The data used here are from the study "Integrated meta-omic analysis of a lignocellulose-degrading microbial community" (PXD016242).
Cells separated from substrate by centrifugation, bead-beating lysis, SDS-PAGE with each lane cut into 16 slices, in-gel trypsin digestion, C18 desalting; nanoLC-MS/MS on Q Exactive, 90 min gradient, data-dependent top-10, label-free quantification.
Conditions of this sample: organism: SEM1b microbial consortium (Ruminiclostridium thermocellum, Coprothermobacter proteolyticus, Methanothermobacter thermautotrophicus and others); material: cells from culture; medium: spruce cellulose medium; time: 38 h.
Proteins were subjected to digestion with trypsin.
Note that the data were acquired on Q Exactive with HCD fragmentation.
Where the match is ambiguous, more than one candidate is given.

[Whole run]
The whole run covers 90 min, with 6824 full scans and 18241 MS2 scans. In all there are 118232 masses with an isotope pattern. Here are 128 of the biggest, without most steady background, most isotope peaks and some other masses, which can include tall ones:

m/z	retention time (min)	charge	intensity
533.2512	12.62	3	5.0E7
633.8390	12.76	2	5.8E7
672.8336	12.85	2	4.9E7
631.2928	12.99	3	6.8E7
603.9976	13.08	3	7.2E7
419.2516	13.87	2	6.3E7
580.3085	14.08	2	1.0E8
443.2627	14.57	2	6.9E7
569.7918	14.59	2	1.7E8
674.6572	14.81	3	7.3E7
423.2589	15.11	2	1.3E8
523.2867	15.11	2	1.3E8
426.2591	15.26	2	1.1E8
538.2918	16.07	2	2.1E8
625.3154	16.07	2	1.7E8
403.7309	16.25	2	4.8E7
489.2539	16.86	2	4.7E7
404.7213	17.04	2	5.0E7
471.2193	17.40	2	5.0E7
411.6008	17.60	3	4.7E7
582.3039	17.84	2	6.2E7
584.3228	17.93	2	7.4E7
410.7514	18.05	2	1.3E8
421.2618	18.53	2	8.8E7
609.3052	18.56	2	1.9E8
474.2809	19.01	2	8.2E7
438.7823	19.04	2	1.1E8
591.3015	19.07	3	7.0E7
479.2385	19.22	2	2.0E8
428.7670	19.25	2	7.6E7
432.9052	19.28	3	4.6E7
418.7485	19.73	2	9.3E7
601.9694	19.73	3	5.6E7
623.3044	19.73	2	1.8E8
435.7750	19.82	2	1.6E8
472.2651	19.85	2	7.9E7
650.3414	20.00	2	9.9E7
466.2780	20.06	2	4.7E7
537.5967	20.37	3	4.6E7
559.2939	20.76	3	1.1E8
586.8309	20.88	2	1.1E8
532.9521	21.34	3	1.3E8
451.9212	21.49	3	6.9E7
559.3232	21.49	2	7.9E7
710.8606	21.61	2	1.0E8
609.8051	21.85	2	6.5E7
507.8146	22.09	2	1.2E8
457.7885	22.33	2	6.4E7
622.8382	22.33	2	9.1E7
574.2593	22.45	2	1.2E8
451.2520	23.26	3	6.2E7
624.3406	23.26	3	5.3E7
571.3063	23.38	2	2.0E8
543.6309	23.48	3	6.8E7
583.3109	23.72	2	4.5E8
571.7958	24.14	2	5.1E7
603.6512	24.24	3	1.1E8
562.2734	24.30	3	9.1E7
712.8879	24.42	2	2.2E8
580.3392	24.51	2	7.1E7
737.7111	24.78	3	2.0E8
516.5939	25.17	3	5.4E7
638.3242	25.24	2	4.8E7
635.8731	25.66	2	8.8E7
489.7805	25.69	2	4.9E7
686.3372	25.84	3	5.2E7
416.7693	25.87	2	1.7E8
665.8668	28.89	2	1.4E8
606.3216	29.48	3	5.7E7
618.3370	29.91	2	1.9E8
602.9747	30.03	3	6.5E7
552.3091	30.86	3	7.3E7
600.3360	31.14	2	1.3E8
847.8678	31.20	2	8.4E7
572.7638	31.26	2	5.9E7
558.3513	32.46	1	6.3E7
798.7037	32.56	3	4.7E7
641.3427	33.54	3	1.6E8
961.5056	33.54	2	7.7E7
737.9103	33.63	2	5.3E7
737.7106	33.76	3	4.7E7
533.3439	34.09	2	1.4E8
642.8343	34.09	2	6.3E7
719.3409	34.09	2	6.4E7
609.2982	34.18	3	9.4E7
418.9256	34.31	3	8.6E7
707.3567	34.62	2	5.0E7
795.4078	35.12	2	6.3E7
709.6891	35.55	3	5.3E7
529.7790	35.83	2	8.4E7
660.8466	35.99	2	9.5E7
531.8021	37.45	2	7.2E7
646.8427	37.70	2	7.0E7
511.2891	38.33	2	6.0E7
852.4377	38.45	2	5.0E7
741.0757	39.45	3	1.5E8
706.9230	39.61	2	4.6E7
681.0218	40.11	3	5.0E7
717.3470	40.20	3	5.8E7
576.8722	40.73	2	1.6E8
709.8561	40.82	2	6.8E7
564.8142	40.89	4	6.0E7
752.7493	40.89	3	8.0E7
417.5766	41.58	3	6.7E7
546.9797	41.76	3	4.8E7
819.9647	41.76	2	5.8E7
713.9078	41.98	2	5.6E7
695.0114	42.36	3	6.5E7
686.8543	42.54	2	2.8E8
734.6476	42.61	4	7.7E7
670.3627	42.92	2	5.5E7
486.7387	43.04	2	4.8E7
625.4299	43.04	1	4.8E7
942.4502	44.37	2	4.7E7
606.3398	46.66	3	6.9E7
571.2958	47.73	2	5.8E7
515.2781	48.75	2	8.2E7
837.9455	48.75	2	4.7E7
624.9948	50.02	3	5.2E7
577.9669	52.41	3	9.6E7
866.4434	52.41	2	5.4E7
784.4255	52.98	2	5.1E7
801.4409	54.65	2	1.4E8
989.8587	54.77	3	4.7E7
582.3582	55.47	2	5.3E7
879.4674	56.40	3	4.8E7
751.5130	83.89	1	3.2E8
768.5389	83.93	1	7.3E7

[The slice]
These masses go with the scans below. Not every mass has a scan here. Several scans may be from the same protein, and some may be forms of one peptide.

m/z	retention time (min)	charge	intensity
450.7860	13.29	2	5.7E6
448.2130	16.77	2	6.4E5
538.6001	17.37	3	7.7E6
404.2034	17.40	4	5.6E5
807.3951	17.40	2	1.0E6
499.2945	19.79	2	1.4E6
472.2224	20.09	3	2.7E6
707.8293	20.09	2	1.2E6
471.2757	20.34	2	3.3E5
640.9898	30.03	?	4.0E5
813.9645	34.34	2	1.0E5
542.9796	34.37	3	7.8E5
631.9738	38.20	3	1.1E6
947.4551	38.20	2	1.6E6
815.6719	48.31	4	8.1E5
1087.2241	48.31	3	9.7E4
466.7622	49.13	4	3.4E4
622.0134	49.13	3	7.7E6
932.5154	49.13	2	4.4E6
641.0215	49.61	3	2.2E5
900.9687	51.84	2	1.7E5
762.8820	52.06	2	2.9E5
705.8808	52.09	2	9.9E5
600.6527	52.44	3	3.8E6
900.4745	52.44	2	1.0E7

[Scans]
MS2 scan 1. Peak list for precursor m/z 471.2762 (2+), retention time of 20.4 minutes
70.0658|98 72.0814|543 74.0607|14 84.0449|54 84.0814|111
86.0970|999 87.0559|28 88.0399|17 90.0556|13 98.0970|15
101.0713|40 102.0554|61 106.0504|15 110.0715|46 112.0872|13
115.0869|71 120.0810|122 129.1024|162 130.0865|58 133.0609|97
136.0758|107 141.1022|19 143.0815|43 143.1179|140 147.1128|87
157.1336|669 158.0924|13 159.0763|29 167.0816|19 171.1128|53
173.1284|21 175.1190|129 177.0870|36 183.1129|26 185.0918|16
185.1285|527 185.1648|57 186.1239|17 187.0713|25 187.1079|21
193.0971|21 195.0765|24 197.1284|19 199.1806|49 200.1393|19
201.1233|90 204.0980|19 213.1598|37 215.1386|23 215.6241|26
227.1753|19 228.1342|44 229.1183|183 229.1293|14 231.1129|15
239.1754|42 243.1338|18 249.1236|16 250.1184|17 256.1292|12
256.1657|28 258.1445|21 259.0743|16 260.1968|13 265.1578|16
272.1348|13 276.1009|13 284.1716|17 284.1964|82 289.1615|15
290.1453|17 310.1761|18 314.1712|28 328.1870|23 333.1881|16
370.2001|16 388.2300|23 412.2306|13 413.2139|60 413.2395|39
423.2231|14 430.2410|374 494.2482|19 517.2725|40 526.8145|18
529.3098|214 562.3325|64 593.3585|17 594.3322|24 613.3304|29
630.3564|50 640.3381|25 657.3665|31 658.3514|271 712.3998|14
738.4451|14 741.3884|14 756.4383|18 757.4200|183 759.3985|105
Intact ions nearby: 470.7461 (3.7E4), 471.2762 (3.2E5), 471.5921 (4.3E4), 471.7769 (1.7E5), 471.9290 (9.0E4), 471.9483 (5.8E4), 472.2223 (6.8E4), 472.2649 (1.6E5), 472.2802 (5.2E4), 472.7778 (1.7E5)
Candidate: ALVQ[Deamidated]VPSAR
Match probability: 99%
Could also be: none
Marked peaks: y1 = 175.12; y3 = 333.19; y4 = 430.24; y4^2 = 215.62; y5 = 529.31; y5^2 = 265.16; y6 = 658.35; y7 = 757.42; b2 = 185.13; b3 = 284.20; b4 = 413.24; y1-NH3 = 158.09; y2-NH3 = 229.13; y4-H2O = 412.23; y4-NH3 = 413.21; y6-H2O = 640.34; a2 = 157.13; int SA = 159.08; int PS-H2O = 167.08; int PS = 185.09; int LV-CO = 185.16; int VP = 197.13; int VQ[Deamidated]-CO = 201.12; int LV = 213.16; int VQ[Deamidated] = 229.12; int PSA = 256.13; int VQ[Deamidated]V = 328.19; imm P = 70.07; imm V = 72.08; imm L/I = 86.10; imm R-NH3 = 112.09

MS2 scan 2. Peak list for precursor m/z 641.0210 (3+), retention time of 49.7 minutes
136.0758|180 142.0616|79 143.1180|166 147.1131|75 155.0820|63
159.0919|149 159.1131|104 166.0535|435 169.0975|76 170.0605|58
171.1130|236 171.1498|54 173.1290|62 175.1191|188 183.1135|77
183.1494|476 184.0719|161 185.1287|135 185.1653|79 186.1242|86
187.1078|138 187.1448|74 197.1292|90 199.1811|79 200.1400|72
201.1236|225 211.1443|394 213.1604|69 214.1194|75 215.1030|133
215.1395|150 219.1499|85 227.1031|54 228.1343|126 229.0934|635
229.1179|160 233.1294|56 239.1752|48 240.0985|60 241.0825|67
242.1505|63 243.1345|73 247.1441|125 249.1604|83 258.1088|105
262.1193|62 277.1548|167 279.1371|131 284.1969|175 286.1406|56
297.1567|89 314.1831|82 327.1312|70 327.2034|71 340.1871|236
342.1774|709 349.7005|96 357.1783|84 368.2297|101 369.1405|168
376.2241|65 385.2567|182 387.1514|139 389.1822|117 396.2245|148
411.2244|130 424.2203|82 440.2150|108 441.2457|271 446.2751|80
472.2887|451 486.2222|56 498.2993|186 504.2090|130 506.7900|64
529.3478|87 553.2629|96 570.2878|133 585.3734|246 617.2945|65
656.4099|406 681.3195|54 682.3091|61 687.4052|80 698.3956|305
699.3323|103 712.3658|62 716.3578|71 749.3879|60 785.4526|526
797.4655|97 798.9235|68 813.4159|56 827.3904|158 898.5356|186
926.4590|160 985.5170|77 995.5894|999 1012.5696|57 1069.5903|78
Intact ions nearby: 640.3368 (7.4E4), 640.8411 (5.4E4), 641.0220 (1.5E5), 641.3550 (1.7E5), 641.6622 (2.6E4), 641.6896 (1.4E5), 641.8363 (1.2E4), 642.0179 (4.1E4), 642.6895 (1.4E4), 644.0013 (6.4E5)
Candidate: [Carbamidomethyl]-GNLVEEQVPLEALSPLR
Match probability: 70%
Could also be: none
Marked peaks: y1 = 175.12; y3 = 385.26; y4 = 472.29; y5 = 585.37; y6 = 656.41; y7 = 785.45; y8 = 898.54; y9 = 995.59; y9^2 = 498.30; b2 = 229.09; b3 = 342.18; b4 = 441.25; b5 = 570.29; b6 = 699.33; b7 = 827.39; b8 = 926.46; y3-NH3 = 368.23; y4-NH3^2 = 228.13; b4-NH3 = 424.22; b5-NH3 = 553.26; b6-H2O = 681.32; b6-NH3 = 682.31; a3 = 314.18; int LS-CO = 173.13; int LS-H2O = 183.11; int PL-CO = 183.15; int AL = 185.13; int LV-CO = 185.17; int VP = 197.13; int LS = 201.12; int PL = 211.14; int LV = 213.16; int LE-CO = 215.14; int VE = 229.12; int EQ-H2O = 240.10; int LE = 243.13; int EQ = 258.11; int NLV = 327.20; int PLE = 340.19; int EQV = 357.18; int EEQ-H2O = 369.14; int EEQ = 387.15; int PLEA = 411.22; int VEEQ = 486.22

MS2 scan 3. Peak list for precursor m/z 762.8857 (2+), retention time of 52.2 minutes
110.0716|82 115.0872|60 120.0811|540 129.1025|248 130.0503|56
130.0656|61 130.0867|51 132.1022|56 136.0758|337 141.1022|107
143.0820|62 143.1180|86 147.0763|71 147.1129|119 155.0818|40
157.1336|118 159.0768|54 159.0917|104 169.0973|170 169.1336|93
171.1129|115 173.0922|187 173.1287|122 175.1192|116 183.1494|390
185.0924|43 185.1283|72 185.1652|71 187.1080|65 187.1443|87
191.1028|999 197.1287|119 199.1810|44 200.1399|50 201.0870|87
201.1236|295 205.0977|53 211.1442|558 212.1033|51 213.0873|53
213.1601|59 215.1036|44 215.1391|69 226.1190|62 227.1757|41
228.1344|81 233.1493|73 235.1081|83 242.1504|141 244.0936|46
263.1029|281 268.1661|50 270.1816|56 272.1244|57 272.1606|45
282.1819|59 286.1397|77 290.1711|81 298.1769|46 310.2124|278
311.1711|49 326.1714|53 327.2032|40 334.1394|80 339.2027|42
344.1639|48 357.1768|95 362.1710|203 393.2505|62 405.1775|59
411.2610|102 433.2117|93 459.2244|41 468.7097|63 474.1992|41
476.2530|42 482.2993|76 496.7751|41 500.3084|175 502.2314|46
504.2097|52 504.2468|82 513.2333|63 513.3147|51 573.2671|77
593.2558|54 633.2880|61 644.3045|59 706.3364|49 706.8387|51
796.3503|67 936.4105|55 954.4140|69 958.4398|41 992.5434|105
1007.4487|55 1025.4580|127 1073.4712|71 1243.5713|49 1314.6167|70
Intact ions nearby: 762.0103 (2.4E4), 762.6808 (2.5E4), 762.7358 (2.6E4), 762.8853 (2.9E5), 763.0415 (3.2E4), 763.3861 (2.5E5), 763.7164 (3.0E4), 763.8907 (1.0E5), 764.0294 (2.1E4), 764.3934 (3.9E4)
Candidate: FDVAAEYSAAPLVTA
Match probability: 99%
Could also be: none
Marked peaks: y2 = 191.10; y3 = 290.17; y5 = 500.31; b2 = 263.10; b3 = 362.17; b4 = 433.21; b5 = 504.25; b6 = 633.29; b7 = 796.35; b9 = 954.41; b10 = 1025.46; y2-H2O = 173.09; y3-H2O = 272.16; y5-H2O = 482.30; b3-H2O = 344.16; b9-H2O = 936.41; b10-H2O = 1007.45; a2 = 235.11; a5 = 476.25; int VAA = 242.15; int AAE = 272.12; int APL = 282.18; int DVA = 286.14; int PLV = 310.21; int DVAA = 357.18; int PLVT = 411.26; imm F = 120.08; imm Y = 136.08

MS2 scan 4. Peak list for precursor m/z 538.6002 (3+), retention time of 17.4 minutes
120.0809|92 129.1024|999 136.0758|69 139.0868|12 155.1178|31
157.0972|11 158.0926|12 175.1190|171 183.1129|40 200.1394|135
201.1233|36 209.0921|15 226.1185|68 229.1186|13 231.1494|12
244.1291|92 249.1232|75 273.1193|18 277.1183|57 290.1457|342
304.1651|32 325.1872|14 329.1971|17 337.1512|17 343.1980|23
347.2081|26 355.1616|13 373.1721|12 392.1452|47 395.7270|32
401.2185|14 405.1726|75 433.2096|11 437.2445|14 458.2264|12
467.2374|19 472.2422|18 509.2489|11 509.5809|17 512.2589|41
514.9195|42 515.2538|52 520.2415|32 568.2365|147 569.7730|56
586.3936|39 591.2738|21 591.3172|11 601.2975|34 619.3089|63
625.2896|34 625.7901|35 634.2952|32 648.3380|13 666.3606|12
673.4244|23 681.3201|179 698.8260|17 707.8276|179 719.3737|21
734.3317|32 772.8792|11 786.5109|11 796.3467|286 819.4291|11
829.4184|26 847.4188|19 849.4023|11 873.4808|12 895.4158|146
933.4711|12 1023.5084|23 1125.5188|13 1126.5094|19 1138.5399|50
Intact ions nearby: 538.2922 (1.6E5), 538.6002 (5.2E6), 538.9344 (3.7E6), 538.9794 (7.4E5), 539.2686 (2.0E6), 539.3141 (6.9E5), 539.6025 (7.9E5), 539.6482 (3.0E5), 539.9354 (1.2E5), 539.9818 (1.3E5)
Candidate: AKFEDKVDLYDDR
Match probability: 99%
Could also be: none
Marked peaks: y1 = 175.12; y2 = 290.15; y3 = 405.17; y4 = 568.24; y5 = 681.32; y6 = 796.35; y7 = 895.42; y8 = 1023.51; y8^2 = 512.26; y9 = 1138.54; y9^2 = 569.77; y10^2 = 634.30; y11^2 = 707.83; y12^3 = 514.92; b2 = 200.14; b3 = 347.21; b5 = 591.27; b6 = 719.37; b8 = 933.47; b8^2 = 467.24; y1-NH3 = 158.09; y2-NH3 = 273.12; y10-H2O^2 = 625.29; y11-H2O^2 = 698.83; b2-NH3 = 183.11; b3-H2O = 329.20; int DL-CO = 201.12; int DL = 229.12; int DK = 244.13; int FE-CO = 249.12; int FE = 277.12; int DKV = 343.20; int EDK-H2O = 355.16; int EDK = 373.17; int FED = 392.15; int DKVD = 458.23; int EDKV = 472.24; int KFED = 520.24; imm F = 120.08; imm Y = 136.08; y12^3 M+1 = 515.25; y10-H2O^2 M+1 = 625.79

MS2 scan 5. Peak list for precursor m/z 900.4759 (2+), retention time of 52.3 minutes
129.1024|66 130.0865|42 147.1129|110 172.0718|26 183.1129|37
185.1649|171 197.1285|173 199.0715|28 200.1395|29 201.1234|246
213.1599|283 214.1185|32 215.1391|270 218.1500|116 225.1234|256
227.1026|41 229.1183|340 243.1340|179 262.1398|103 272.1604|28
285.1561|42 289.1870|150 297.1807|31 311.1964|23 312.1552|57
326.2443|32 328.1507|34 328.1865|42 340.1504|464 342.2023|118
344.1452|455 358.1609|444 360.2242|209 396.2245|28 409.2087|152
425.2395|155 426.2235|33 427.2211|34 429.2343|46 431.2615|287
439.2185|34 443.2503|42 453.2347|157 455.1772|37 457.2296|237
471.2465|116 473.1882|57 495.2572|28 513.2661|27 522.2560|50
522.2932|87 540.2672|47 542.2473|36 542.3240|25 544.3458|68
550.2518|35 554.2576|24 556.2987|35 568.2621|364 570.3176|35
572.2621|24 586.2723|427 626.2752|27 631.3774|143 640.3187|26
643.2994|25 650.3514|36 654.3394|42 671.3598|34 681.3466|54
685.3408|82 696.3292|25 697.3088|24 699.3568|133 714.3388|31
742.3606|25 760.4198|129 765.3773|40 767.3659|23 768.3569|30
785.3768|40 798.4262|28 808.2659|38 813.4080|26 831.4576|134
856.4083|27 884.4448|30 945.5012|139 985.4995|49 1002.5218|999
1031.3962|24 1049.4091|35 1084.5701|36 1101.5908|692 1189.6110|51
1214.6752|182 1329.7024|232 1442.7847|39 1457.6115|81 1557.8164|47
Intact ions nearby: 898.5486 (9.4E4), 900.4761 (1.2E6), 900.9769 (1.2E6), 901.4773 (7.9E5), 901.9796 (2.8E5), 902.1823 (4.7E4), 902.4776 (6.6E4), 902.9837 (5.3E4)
Candidate: ELDLDIVGNAESIAAAAK
Match probability: 99%
Could also be: none
Marked peaks: y1 = 147.11; y2 = 218.15; y3 = 289.19; y4 = 360.22; y5 = 431.26; y6 = 544.35; y7 = 631.38; y8 = 760.42; y9 = 831.46; y10 = 945.50; y11 = 1002.52; y12 = 1101.59; y13 = 1214.68; y14 = 1329.70; y15 = 1442.78; y16 = 1557.82; b2 = 243.13; b3 = 358.16; b4 = 471.25; b5 = 586.27; b6 = 699.36; b7 = 798.43; y1-H2O = 129.10; y1-NH3 = 130.09; y2-H2O = 200.14; y2-NH3 = 201.12; y3-NH3 = 272.16; y11-NH3 = 985.50; y12-NH3 = 1084.57; b2-H2O = 225.12; b3-H2O = 340.15; b4-H2O = 453.23; b5-H2O = 568.26; b6-H2O = 681.35; a2 = 215.14; a4 = 443.25; a6 = 671.36; int GN = 172.07; int IV-CO = 185.16; int IV = 213.16; int AAA = 214.12; int LD = 229.12; int AAAA = 285.16; int DIV = 328.19; int LDL = 342.20; int DLD = 344.15; int LDLD = 457.23

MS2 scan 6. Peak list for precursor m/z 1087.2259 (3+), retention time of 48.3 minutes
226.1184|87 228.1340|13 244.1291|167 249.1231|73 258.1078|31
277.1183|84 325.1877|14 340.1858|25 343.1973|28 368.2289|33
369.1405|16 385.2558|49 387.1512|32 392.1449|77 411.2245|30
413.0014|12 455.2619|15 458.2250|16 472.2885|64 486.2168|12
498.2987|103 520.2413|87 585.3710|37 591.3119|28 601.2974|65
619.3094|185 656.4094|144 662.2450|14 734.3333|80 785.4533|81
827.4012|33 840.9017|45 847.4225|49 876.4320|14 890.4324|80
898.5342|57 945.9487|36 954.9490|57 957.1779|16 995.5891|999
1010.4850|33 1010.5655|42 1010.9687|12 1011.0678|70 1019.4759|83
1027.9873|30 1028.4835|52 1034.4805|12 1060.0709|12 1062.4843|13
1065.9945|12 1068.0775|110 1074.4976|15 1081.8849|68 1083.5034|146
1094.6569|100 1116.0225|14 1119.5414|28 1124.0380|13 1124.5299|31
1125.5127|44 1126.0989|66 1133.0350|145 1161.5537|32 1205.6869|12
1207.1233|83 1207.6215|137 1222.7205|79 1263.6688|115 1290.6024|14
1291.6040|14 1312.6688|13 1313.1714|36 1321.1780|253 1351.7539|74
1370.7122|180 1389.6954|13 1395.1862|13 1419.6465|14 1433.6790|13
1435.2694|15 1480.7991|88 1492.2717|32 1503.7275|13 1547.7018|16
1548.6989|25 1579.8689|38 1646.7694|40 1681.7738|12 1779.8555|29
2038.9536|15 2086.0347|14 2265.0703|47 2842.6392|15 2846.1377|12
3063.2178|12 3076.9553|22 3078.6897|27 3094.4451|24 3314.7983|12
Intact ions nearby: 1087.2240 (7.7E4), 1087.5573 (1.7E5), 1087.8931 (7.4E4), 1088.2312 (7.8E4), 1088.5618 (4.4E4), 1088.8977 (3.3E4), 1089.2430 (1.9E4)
Candidate: FEDKVDLYDDRGNLVEEQVPLEALSPLR
Match probability: 99%
Could also be: none
Marked peaks: y3 = 385.26; y4 = 472.29; y5 = 585.37; y6 = 656.41; y7 = 785.45; y8 = 898.53; y9 = 995.59; y9^2 = 498.30; y10 = 1094.66; y11 = 1222.72; y12 = 1351.75; y13 = 1480.80; y14 = 1579.87; y18^2 = 1010.57; y19^2 = 1068.08; y21^2 = 1207.12; y22^2 = 1263.67; y23^2 = 1321.18; y24^2 = 1370.71; y26^2 = 1492.27; b2 = 277.12; b3 = 392.14; b4 = 520.24; b5 = 619.31; b6 = 734.33; b7 = 847.42; b8 = 1010.49; b9 = 1125.51; b14^2 = 840.90; b15 = 1779.86; b15^2 = 890.43; b16^2 = 954.95; b17^2 = 1019.48; b18^2 = 1083.50; b19 = 2265.07; b19^2 = 1133.04; y3-NH3 = 368.23; y4-NH3 = 455.26; y4-NH3^2 = 228.13; y11-NH3 = 1205.69; y23-NH3^2 = 1312.67; b5-H2O = 601.30; b16-H2O^2 = 945.95; b17-NH3^2 = 1010.97; b18-H2O^2 = 1074.50; b19-H2O^2 = 1124.04; b19-NH3^2 = 1124.53; a2 = 249.12; a5 = 591.31; int DK = 244.13; int EQ = 258.11; int QVP = 325.19; int PLE = 340.19; int DKV = 343.20; int EEQ-H2O = 369.14; int EEQ = 387.15; int PLEA = 411.22; int DKVD = 458.23; int VEEQ = 486.22; y18^2 M+1 = 1011.07; y21^2 M+1 = 1207.62; y23-NH3^2 M+1 = 1313.17

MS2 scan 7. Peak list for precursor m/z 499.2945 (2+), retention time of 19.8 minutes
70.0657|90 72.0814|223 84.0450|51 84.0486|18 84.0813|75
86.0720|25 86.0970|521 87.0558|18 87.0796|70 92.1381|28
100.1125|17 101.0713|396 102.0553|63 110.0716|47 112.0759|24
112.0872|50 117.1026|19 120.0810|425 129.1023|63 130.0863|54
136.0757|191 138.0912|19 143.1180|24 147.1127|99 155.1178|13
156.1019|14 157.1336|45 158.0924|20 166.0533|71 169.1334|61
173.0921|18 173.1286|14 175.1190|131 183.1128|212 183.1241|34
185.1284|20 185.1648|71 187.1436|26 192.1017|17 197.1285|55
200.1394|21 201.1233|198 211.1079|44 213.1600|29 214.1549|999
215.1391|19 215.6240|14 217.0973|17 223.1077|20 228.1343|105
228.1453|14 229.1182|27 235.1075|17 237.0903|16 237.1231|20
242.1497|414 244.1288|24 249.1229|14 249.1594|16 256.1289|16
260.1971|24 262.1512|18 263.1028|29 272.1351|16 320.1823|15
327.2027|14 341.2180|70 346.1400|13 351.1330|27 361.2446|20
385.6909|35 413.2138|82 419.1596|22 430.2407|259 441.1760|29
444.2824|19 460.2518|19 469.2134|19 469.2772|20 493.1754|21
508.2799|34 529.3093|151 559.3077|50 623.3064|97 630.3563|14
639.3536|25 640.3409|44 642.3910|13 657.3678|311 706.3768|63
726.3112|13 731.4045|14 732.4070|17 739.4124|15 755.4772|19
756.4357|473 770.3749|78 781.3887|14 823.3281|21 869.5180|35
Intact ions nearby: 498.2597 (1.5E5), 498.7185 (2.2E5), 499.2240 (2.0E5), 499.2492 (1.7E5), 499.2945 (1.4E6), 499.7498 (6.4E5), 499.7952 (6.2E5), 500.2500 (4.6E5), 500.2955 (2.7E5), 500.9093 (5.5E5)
Relative to scan 1, this peptide measures about 56.04 Da heavier. Shared peaks include that scan's y1, y4, y4^2 and y5. Shifted by that mass: scan 1's b4 to 469.28.
Candidate: [Carbamidomethyl]-ALVQVPSAR
Match probability: 85%
Could also be: none
Marked peaks: y1 = 175.12; y4 = 430.24; y4^2 = 215.62; y5 = 529.31; y6 = 657.37; y7 = 756.44; y8 = 869.52; b2 = 242.15; b3 = 341.22; b4 = 469.28; y1-NH3 = 158.09; y2-H2O = 228.15; y4-NH3 = 413.21; y6-H2O = 639.35; y6-NH3 = 640.34; y6-H2O^2 = 320.18; y7-NH3 = 739.41; a1 = 101.07; a2 = 214.15; int VP-CO = 169.13; int LV-CO = 185.16; int VP = 197.13; int VQ-CO = 200.14; int LV = 213.16; int VQ = 228.13; int PSA = 256.13; int VQV = 327.20; imm P = 70.07; imm V = 72.08; imm Q-NH3 = 84.05; imm L/I = 86.10; imm R-NH3 = 112.09

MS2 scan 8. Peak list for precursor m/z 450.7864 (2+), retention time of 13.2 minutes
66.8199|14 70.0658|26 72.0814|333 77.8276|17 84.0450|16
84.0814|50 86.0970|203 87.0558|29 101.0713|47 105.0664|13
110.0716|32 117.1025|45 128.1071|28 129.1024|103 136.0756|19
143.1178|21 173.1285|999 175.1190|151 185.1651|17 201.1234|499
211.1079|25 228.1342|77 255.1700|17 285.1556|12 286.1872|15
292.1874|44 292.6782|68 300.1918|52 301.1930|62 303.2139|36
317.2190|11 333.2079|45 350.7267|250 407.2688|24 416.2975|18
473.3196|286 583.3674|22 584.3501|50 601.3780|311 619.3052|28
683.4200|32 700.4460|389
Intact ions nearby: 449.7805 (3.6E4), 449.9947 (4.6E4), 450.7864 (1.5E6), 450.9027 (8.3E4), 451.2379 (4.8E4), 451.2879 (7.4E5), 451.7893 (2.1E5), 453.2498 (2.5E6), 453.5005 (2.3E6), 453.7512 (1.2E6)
Candidate: SIVQGIKR
Match probability: 99%
Could also be: none
Marked peaks: y1 = 175.12; y2 = 303.21; y3 = 416.30; y4 = 473.32; y5 = 601.38; y5^2 = 301.19; y6 = 700.45; y6^2 = 350.73; y7^2 = 407.27; b2 = 201.12; b3 = 300.19; y2-NH3 = 286.19; y5-NH3 = 584.35; y5-NH3^2 = 292.68; y6-NH3 = 683.42; a2 = 173.13; int VQ = 228.13; int VQG = 285.16; imm V = 72.08; imm Q-NH3 = 84.05; imm K-NH3 = 84.08; imm L/I = 86.10; imm Q = 101.07

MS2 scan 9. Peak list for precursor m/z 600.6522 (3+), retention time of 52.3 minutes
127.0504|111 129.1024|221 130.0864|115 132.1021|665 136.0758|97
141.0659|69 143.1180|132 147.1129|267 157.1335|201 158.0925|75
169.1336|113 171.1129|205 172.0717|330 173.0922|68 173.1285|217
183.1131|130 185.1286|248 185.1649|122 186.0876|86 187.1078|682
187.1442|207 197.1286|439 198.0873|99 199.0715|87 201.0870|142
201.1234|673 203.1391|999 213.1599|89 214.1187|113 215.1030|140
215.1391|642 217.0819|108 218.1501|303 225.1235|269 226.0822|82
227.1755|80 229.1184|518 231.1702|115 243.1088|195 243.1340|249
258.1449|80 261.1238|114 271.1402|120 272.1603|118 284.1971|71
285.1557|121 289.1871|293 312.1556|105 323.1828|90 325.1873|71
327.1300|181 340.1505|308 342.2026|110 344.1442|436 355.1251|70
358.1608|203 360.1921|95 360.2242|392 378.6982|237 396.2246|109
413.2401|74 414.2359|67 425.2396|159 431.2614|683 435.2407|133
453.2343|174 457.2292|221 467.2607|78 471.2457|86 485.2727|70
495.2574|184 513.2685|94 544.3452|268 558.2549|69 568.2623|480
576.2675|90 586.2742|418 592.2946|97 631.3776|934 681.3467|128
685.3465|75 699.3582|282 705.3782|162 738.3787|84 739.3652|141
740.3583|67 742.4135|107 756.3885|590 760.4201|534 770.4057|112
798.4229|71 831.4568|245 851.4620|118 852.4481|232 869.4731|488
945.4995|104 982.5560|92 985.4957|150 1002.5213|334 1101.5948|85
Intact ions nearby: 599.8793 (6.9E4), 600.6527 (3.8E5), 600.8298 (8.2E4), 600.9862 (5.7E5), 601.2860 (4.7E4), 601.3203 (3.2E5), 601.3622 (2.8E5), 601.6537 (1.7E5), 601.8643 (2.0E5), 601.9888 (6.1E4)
Same neutral mass as scan 5, in a different charge state and at about the same time. The peaks in common include scan 5's y5, y6, y7, y8, y9, y10, y11 and y12.
Candidate: ELDLDIVGNAESIAAAAK
Match probability: 99%
Could also be: none
Marked peaks: y1 = 147.11; y2 = 218.15; y3 = 289.19; y4 = 360.22; y5 = 431.26; y6 = 544.35; y7 = 631.38; y8 = 760.42; y9 = 831.46; y10 = 945.50; y11 = 1002.52; y12 = 1101.59; b2 = 243.13; b3 = 358.16; b4 = 471.25; b5 = 586.27; b6 = 699.36; b7 = 798.42; y1-H2O = 129.10; y1-NH3 = 130.09; y2-NH3 = 201.12; y3-NH3 = 272.16; y5-NH3 = 414.24; y8-H2O = 742.41; y11-NH3 = 985.50; y16-H2O^2 = 770.41; b2-H2O = 225.12; b3-H2O = 340.15; b4-H2O = 453.23; b5-H2O = 568.26; b6-H2O = 681.35; a2 = 215.14; int IA-CO = 157.13; int NA-CO = 158.09; int GN = 172.07; int AE-CO = 173.09; int IA = 185.13; int IV-CO = 185.16; int NA = 186.09; int ES-H2O = 199.07; int AE = 201.09; int IV = 213.16; int AAA = 214.12; int ES = 217.08; int LD = 229.12; int GNA = 243.11; int VGN = 271.14; int AAAA = 285.16; int LDL = 342.20; int DLD = 344.14; int LDLD = 457.23

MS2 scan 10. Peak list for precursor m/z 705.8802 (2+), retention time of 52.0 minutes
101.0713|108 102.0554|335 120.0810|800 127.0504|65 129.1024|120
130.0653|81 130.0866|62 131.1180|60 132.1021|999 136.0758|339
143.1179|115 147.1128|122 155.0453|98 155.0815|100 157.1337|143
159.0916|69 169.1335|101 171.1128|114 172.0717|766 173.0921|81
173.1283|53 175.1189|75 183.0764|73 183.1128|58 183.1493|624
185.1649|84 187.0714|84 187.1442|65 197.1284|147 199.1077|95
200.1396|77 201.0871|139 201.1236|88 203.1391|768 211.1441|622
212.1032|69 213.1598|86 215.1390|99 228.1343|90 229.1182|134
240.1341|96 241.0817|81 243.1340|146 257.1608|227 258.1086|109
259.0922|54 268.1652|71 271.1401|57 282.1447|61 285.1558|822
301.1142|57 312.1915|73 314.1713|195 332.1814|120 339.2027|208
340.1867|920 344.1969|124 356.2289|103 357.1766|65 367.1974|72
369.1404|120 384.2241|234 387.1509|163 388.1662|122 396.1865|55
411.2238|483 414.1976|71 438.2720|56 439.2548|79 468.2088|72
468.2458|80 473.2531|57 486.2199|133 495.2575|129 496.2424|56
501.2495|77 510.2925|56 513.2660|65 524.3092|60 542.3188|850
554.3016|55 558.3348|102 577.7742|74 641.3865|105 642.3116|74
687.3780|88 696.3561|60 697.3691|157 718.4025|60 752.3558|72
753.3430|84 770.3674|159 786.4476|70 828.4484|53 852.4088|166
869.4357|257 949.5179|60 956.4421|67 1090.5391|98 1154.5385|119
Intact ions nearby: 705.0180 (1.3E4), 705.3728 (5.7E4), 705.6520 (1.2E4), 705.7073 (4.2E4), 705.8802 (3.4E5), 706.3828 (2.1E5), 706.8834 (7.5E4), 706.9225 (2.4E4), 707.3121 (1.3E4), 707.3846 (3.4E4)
Candidate: GNLVEEQVPLEAL
Match probability: 99%
Could also be: none
Marked peaks: y1 = 132.10; y2 = 203.14; y3 = 332.18; y5 = 542.32; y6 = 641.39; b2 = 172.07; b3 = 285.16; b4 = 384.22; b5 = 513.27; b6 = 642.31; b7 = 770.37; b8 = 869.44; y3-H2O = 314.17; y5-H2O = 524.31; b2-NH3 = 155.05; b4-NH3 = 367.20; b5-H2O = 495.26; b5-NH3 = 496.24; b7-H2O = 752.36; b7-NH3 = 753.34; b8-NH3 = 852.41; a3 = 257.16; a4 = 356.23; precursor-NH3^2 = 697.37; int PLE = 340.19; int EQV = 357.18; int EEQ-H2O = 369.14; int EEQ = 387.15; int PLEA = 411.22; int QVPL = 438.27; int VPLE = 439.25; int VEEQ = 486.22; imm Q = 101.07; imm E = 102.06

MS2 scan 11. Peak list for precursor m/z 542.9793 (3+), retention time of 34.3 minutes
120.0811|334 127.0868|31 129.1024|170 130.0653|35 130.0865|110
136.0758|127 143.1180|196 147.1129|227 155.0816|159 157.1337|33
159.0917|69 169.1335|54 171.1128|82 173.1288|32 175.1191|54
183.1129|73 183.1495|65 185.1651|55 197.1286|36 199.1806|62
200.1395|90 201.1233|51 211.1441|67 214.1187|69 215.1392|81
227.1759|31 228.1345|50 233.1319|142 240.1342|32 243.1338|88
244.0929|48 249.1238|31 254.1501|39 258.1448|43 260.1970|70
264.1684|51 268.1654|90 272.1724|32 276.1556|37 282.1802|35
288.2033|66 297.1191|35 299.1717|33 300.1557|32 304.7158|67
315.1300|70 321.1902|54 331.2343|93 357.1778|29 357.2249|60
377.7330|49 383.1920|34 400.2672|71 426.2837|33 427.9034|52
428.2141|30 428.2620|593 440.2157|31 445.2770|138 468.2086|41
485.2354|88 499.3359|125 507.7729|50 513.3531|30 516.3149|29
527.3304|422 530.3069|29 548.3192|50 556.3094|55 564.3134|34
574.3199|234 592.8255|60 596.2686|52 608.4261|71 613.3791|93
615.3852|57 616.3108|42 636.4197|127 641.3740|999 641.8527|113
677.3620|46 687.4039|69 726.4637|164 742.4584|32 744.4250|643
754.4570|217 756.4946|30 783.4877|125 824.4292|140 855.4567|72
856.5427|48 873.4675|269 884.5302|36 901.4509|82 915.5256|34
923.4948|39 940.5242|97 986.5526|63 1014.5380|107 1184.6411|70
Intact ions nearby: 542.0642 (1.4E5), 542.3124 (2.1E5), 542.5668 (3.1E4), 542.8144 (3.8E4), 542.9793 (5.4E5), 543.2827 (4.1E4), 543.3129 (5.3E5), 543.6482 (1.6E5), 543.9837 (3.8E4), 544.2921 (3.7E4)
Candidate: RTVAVNLEGIENALK
Match probability: 99%
Could also be: none
Marked peaks: y1 = 147.11; y2 = 260.20; y3 = 331.23; y4 = 445.28; y5 = 574.32; y6 = 687.40; y7 = 744.43; y8 = 873.47; y9 = 986.55; b3 = 357.22; b4 = 428.26; b5 = 527.33; b5^2 = 264.17; b6 = 641.37; b6^2 = 321.19; b7 = 754.46; b7^2 = 377.73; b9 = 940.52; y1-H2O = 129.10; y1-NH3 = 130.09; y5-H2O = 556.31; y8-H2O = 855.46; b9-NH3 = 923.49; a4 = 400.27; a5 = 499.34; a6 = 613.38; a7 = 726.46; int VA-CO = 143.12; int VA = 171.11; int TV-CO = 173.13; int TV-H2O = 183.11; int NL-CO = 200.14; int TV = 201.12; int VN = 214.12; int LE-CO = 215.14; int NL = 228.13; int LE = 243.13; int EN = 244.09; int ENA-H2O = 297.12; int NAL = 299.17; int LEG = 300.16; int ENA = 315.13; int NLE = 357.18; int IENA = 428.21
Another precursor seems to contribute: VGIRPIFTPGIIERPGWEK (4+, m/z 542.06): y2 = 276.16; b4 = 426.28; y5 = 616.31; b6 = 636.42; b7 = 783.49; b8 = 884.53; y7 = 901.45; y8 = 1014.54; y10 = 1184.64

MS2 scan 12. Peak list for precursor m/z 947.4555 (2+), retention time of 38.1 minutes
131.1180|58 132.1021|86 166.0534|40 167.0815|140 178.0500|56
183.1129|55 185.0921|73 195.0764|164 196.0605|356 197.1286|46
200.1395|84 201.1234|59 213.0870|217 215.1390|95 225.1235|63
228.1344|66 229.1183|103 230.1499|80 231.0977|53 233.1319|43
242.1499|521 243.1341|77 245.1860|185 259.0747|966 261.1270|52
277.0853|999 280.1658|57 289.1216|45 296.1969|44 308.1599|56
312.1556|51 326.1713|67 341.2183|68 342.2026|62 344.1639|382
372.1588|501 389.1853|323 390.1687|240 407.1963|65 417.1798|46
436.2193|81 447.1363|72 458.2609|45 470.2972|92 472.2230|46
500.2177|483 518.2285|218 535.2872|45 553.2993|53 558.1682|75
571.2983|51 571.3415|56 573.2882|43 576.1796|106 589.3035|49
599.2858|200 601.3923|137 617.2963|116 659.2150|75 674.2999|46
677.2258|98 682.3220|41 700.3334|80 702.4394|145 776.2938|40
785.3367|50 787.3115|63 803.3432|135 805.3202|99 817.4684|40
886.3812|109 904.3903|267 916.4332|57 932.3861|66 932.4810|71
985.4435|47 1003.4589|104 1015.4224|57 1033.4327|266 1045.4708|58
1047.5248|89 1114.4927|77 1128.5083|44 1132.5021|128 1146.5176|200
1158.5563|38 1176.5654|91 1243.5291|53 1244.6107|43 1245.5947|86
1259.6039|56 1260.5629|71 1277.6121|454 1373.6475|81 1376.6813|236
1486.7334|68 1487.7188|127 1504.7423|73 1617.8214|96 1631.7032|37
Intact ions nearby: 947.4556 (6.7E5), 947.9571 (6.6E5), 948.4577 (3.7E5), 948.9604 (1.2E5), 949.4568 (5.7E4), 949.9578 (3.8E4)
Candidate: EM[Oxidation]IQVTEDDDTKVELL
Match probability: 99%
Could also be: none
Marked peaks: y1 = 132.10; y2 = 245.19; y5 = 601.39; y6 = 702.44; y7 = 817.47; y9 = 1047.52; y10 = 1176.57; y11 = 1277.61; y12 = 1376.68; y13 = 1504.74; y14 = 1617.82; b2 = 277.09; b3 = 390.17; b4 = 518.23; b5 = 617.30; y10-H2O = 1158.56; y11-H2O = 1259.60; y13-H2O = 1486.73; y13-NH3 = 1487.72; b2-CH4SO = 213.09; b2-H2O = 259.07; b3-CH4SO = 326.17; b3-H2O = 372.16; b4-H2O = 500.22; b5-CH4SO = 553.30; b5-H2O = 599.29; b6-H2O = 700.33; b14-H2O = 1631.70; a5 = 589.30; int VT-H2O = 183.11; int QV-CO = 200.14; int VT = 201.12; int EL-CO = 215.14; int EL-H2O = 225.12; int QV = 228.13; int VE = 229.12; int TK = 230.15; int TE = 231.10; int M[Oxidation]I-CO = 233.13; int IQ = 242.15; int EL = 243.13; int M[Oxidation]I = 261.13; int IQV = 341.22; int VEL = 342.20; int M[Oxidation]IQ = 389.19; int DDDT = 447.14; int TKVE = 458.26; int KVEL = 470.30

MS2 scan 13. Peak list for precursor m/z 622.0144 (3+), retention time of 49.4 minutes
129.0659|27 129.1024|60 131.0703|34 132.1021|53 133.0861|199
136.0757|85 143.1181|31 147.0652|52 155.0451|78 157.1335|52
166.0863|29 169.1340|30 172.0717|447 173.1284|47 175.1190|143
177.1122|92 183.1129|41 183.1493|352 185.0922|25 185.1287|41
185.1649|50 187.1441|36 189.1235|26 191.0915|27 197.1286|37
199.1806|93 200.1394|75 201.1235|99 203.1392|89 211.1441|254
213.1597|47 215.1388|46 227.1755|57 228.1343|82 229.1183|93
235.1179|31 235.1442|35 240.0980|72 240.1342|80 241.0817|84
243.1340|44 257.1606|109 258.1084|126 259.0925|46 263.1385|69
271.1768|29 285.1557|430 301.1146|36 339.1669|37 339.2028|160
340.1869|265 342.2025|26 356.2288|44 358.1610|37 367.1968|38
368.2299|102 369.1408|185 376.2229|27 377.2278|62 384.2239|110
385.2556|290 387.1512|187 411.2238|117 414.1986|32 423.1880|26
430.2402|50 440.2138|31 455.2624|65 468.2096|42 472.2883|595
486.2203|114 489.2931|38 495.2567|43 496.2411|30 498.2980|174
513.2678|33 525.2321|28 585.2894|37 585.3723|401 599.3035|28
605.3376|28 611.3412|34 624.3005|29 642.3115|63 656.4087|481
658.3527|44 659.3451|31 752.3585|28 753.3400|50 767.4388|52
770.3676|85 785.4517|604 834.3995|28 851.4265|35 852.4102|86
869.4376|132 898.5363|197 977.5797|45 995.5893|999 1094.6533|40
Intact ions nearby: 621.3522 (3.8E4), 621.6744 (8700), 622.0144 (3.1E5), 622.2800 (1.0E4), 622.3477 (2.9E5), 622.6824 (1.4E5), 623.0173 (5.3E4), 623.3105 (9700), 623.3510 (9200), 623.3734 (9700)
Relative to scan 10, this peptide measures about 453.28 Da heavier. Shared peaks include scan 10's b2, b3, b4, b5, b6, b7 and b8. Moved by the same mass: that scan's y1 to 585.37 (y5 here), y2 to 656.41 (y6 here), y3 to 785.45 (y7 here), y5 to 995.59 (y9 here), y6 to 1094.65 (y10 here).
Candidate: GNLVEEQVPLEALSPLR
Match probability: 99%
Could also be: none
Marked peaks: y1 = 175.12; y3 = 385.26; y4 = 472.29; y5 = 585.37; y6 = 656.41; y7 = 785.45; y8 = 898.54; y9 = 995.59; y9^2 = 498.30; y10 = 1094.65; b2 = 172.07; b3 = 285.16; b4 = 384.22; b5 = 513.27; b6 = 642.31; b7 = 770.37; b8 = 869.44; y2-NH3 = 271.18; y3-NH3 = 368.23; y4-NH3 = 455.26; y4-NH3^2 = 228.13; y7-H2O = 767.44; y9-H2O = 977.58; y9-H2O^2 = 489.29; b2-NH3 = 155.05; b4-NH3 = 367.20; b5-H2O = 495.26; b5-NH3 = 496.24; b6-H2O = 624.30; b7-H2O = 752.36; b7-NH3 = 753.34; b8-H2O = 851.43; b8-NH3 = 852.41; a3 = 257.16; a4 = 356.23; int AL-CO = 157.13; int VP-CO = 169.13; int LS-CO = 173.13; int LS-H2O = 183.11; int PL-CO = 183.15; int SP = 185.09; int AL = 185.13; int LV-CO = 185.16; int VP = 197.13; int LS = 201.12; int PL = 211.14; int LV = 213.16; int LE-CO = 215.14; int VE = 229.12; int EQ-H2O = 240.10; int EE-H2O = 241.08; int LE = 243.13; int EQ = 258.11; int EE = 259.09; int PLE = 340.19; int LVE = 342.20; int VEE = 358.16; int EEQ-H2O = 369.14; int EEQ = 387.15; int PLEA = 411.22; int VEEQ = 486.22; int PLEALS = 611.34

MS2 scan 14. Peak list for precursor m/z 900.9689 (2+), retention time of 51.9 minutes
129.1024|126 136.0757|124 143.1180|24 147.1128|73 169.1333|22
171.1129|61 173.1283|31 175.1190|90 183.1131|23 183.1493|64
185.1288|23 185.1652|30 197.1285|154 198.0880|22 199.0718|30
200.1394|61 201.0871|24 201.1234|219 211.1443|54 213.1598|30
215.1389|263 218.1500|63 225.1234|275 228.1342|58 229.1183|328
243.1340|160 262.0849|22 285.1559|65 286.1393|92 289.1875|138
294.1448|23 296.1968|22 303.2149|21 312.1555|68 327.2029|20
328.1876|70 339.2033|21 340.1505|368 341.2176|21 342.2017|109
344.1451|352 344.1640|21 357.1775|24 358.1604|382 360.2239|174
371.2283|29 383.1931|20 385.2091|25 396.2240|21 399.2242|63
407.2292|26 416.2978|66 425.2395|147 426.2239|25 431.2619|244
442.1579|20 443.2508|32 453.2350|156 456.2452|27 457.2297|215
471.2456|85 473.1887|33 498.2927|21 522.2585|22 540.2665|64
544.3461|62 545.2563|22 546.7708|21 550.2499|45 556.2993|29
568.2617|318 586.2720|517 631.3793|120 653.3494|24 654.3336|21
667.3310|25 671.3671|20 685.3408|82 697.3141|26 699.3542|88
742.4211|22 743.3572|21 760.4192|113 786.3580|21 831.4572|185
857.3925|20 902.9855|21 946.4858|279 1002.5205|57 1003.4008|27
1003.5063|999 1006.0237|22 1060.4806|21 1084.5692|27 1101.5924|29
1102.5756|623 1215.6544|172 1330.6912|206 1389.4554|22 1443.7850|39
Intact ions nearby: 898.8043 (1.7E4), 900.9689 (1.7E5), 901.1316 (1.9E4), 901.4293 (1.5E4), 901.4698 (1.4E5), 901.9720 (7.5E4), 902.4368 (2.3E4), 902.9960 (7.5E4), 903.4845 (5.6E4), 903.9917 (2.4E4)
Compared with scan 5, the neutral mass is about 0.99 Da heavier. The peaks in common include scan 5's y2, y3, y4, y5, y6, y7, y8 and y9. Moved by the same mass: scan 5's y10 to 946.49, y11 to 1003.51, y12 to 1102.58, y13 to 1215.65, y14 to 1330.69.
Candidate: ELDLDIVGN[Deamidated]AESIAAAAK
Match probability: 99%
Could also be: none
Marked peaks: y1 = 147.11; y2 = 218.15; y3 = 289.19; y4 = 360.22; y5 = 431.26; y6 = 544.35; y7 = 631.38; y8 = 760.42; y9 = 831.46; y10 = 946.49; y11 = 1003.51; y12 = 1102.58; y13 = 1215.65; y14 = 1330.69; b2 = 243.13; b3 = 358.16; b4 = 471.25; b5 = 586.27; b6 = 699.35; y1-H2O = 129.10; y2-H2O = 200.14; y2-NH3 = 201.12; y9-H2O^2 = 407.23; y12-H2O = 1084.57; b2-H2O = 225.12; b3-H2O = 340.15; b4-H2O = 453.24; b5-H2O = 568.26; a2 = 215.14; a4 = 443.25; int IA = 185.13; int IV-CO = 185.17; int AE = 201.09; int IV = 213.16; int LD = 229.12; int AAAA = 285.16; int IAAA = 327.20; int DIV = 328.19; int LDL = 342.20; int DLD = 344.15; int DIVG = 385.21; int LDLD = 457.23

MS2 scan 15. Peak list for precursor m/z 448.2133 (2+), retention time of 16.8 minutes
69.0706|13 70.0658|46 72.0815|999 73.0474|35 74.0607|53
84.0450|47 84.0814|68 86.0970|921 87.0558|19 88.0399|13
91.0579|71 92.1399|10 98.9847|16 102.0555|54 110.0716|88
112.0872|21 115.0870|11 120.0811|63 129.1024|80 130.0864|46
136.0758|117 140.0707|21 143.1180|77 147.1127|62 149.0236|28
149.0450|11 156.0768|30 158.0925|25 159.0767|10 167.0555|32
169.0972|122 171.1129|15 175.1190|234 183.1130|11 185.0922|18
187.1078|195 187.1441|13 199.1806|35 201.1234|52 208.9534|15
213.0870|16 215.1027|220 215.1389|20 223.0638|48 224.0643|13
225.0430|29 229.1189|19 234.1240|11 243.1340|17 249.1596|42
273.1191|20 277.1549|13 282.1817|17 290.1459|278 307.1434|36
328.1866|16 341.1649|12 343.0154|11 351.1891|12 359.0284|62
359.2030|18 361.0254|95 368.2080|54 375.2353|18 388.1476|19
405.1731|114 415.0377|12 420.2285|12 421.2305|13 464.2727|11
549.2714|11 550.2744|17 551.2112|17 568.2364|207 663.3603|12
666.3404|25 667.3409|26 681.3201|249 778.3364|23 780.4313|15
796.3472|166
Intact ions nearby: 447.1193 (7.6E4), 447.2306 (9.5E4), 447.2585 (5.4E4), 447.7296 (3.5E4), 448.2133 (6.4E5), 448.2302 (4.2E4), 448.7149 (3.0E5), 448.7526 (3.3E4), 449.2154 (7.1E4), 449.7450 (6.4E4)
Against scan 4, this peptide measures about 718.37 Da lighter. Recurring here: that scan's y1, y2, y3, y4, y5 and y6. Moved by the same mass: scan 4's b8 to 215.10 (b2 here).
Candidate: VDLYDDR
Match probability: 99%
Could also be: none
Marked peaks: y1 = 175.12; y2 = 290.15; y3 = 405.17; y4 = 568.24; y5 = 681.32; y5^2 = 341.16; y6 = 796.35; b2 = 215.10; b3 = 328.19; y1-NH3 = 158.09; y2-NH3 = 273.12; y3-NH3 = 388.15; y4-NH3 = 551.21; y6-H2O = 778.34; a2 = 187.11; int DL-CO = 201.12; int DL = 229.12; int LY-CO = 249.16; int LY = 277.15; imm V = 72.08; imm L/I = 86.10; imm D = 88.04; imm R-NH3 = 112.09; imm Y = 136.08

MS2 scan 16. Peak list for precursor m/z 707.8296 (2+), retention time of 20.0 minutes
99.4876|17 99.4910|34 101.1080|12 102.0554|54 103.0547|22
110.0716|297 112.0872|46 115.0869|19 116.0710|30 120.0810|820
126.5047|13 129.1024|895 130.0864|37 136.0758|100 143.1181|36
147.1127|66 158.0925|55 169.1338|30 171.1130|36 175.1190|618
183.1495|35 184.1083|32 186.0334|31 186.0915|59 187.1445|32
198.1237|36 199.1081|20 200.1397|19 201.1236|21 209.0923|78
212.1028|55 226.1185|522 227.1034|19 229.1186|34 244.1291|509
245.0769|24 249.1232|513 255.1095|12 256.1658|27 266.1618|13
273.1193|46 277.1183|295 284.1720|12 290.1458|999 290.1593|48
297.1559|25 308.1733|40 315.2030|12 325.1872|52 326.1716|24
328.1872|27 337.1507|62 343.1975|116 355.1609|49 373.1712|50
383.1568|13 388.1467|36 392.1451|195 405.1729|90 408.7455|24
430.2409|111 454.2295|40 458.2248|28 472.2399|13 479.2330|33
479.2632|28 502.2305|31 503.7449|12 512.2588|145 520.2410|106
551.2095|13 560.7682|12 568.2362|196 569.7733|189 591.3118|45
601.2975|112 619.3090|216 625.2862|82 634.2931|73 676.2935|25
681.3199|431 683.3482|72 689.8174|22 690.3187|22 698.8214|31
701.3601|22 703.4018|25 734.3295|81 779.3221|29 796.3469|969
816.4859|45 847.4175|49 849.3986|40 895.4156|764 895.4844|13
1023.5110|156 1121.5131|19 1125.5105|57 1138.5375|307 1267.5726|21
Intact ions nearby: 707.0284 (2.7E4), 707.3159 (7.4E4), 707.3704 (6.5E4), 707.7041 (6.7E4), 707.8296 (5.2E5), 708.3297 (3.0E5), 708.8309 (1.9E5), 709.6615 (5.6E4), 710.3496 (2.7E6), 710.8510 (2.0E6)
Relative to scan 4, the neutral mass is about 199.13 Da lighter. The peaks in common include that scan's y5, y6, y7, y8, y8^2, y9, y9^2 and y10^2. Moved by the same mass: that scan's b5 to 392.15 (b3 here), b6 to 520.24 (b4 here), b8 to 734.33 (b6 here).
Candidate: FEDKVDLYDDR
Match probability: 99%
Could also be: none
Marked peaks: y1 = 175.12; y2 = 290.15; y3 = 405.17; y4 = 568.24; y5 = 681.32; y6 = 796.35; y7 = 895.42; y8 = 1023.51; y8^2 = 512.26; y9 = 1138.54; y9^2 = 569.77; y10 = 1267.57; y10^2 = 634.29; b2 = 277.12; b3 = 392.15; b4 = 520.24; b5 = 619.31; b6 = 734.33; b7 = 847.42; b9 = 1125.51; y1-NH3 = 158.09; y2-NH3 = 273.12; y3-NH3 = 388.15; y4-NH3 = 551.21; y6-NH3 = 779.32; y8-NH3^2 = 503.74; y9-NH3 = 1121.51; y9-H2O^2 = 560.77; y10-H2O^2 = 625.29; b4-H2O = 502.23; b5-H2O = 601.30; a2 = 249.12; a5 = 591.31; precursor-H2O^2 = 698.82; int DL-CO = 201.12; int DL = 229.12; int DK = 244.13; int ED = 245.08; int VDL = 328.19; int DKV = 343.20; int EDK-H2O = 355.16; int EDK = 373.17; int DKVD = 458.22; int EDKV = 472.24; imm K = 101.11; imm E = 102.06; imm R-NH3 = 112.09; imm F = 120.08; imm Y = 136.08

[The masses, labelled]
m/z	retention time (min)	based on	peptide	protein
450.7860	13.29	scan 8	SIVQGIKR	mcrB
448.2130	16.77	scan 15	VDLYDDR	mcrB
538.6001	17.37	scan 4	AKFEDKVDLYDDR	mcrB
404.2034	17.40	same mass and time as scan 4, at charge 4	AKFEDKVDLYDDR	mcrB
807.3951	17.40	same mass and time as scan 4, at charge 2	AKFEDKVDLYDDR	mcrB
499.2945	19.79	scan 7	[Carbamidomethyl]-ALVQVPSAR	mcrB
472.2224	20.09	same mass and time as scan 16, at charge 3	FEDKVDLYDDR	mcrB
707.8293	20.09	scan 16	FEDKVDLYDDR	mcrB
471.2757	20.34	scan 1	ALVQ[Deamidated]VPSAR	mcrB
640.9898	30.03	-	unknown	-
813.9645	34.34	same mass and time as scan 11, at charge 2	RTVAVNLEGIENALK	mcrB
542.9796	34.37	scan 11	RTVAVNLEGIENALK	mcrB
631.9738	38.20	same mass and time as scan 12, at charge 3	EM[Oxidation]IQVTEDDDTKVELL	mcrB
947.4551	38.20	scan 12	EM[Oxidation]IQVTEDDDTKVELL	mcrB
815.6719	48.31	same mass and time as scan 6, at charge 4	FEDKVDLYDDRGNLVEEQVPLEALSPLR	mcrB
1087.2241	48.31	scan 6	FEDKVDLYDDRGNLVEEQVPLEALSPLR	mcrB
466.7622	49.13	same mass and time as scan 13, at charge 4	GNLVEEQVPLEALSPLR	mcrB
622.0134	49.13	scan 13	GNLVEEQVPLEALSPLR	mcrB
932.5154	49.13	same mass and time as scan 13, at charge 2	GNLVEEQVPLEALSPLR	mcrB
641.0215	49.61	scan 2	[Carbamidomethyl]-GNLVEEQVPLEALSPLR (uncertain)	mcrB, if the peptide is right
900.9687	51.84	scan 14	ELDLDIVGN[Deamidated]AESIAAAAK	mcrB
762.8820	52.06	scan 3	FDVAAEYSAAPLVTA	mcrB
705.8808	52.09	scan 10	GNLVEEQVPLEAL	mcrB
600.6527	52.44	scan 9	ELDLDIVGNAESIAAAAK	mcrB
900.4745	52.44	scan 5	ELDLDIVGNAESIAAAAK	mcrB

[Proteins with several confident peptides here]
- Scans 1, 3, 4, 5, 6, 7, 8, 9, 10, 11, 12, 13, 14, 15 and 16: 12 peptides of Methyl-coenzyme M reductase I subunit beta (mcrB, O27236, Methanothermobacter thermautotrophicus). These scans cover residues 2-31, 37-58, 73-106 and 112-135 of its 443 residues. Scan 2 may belong here too.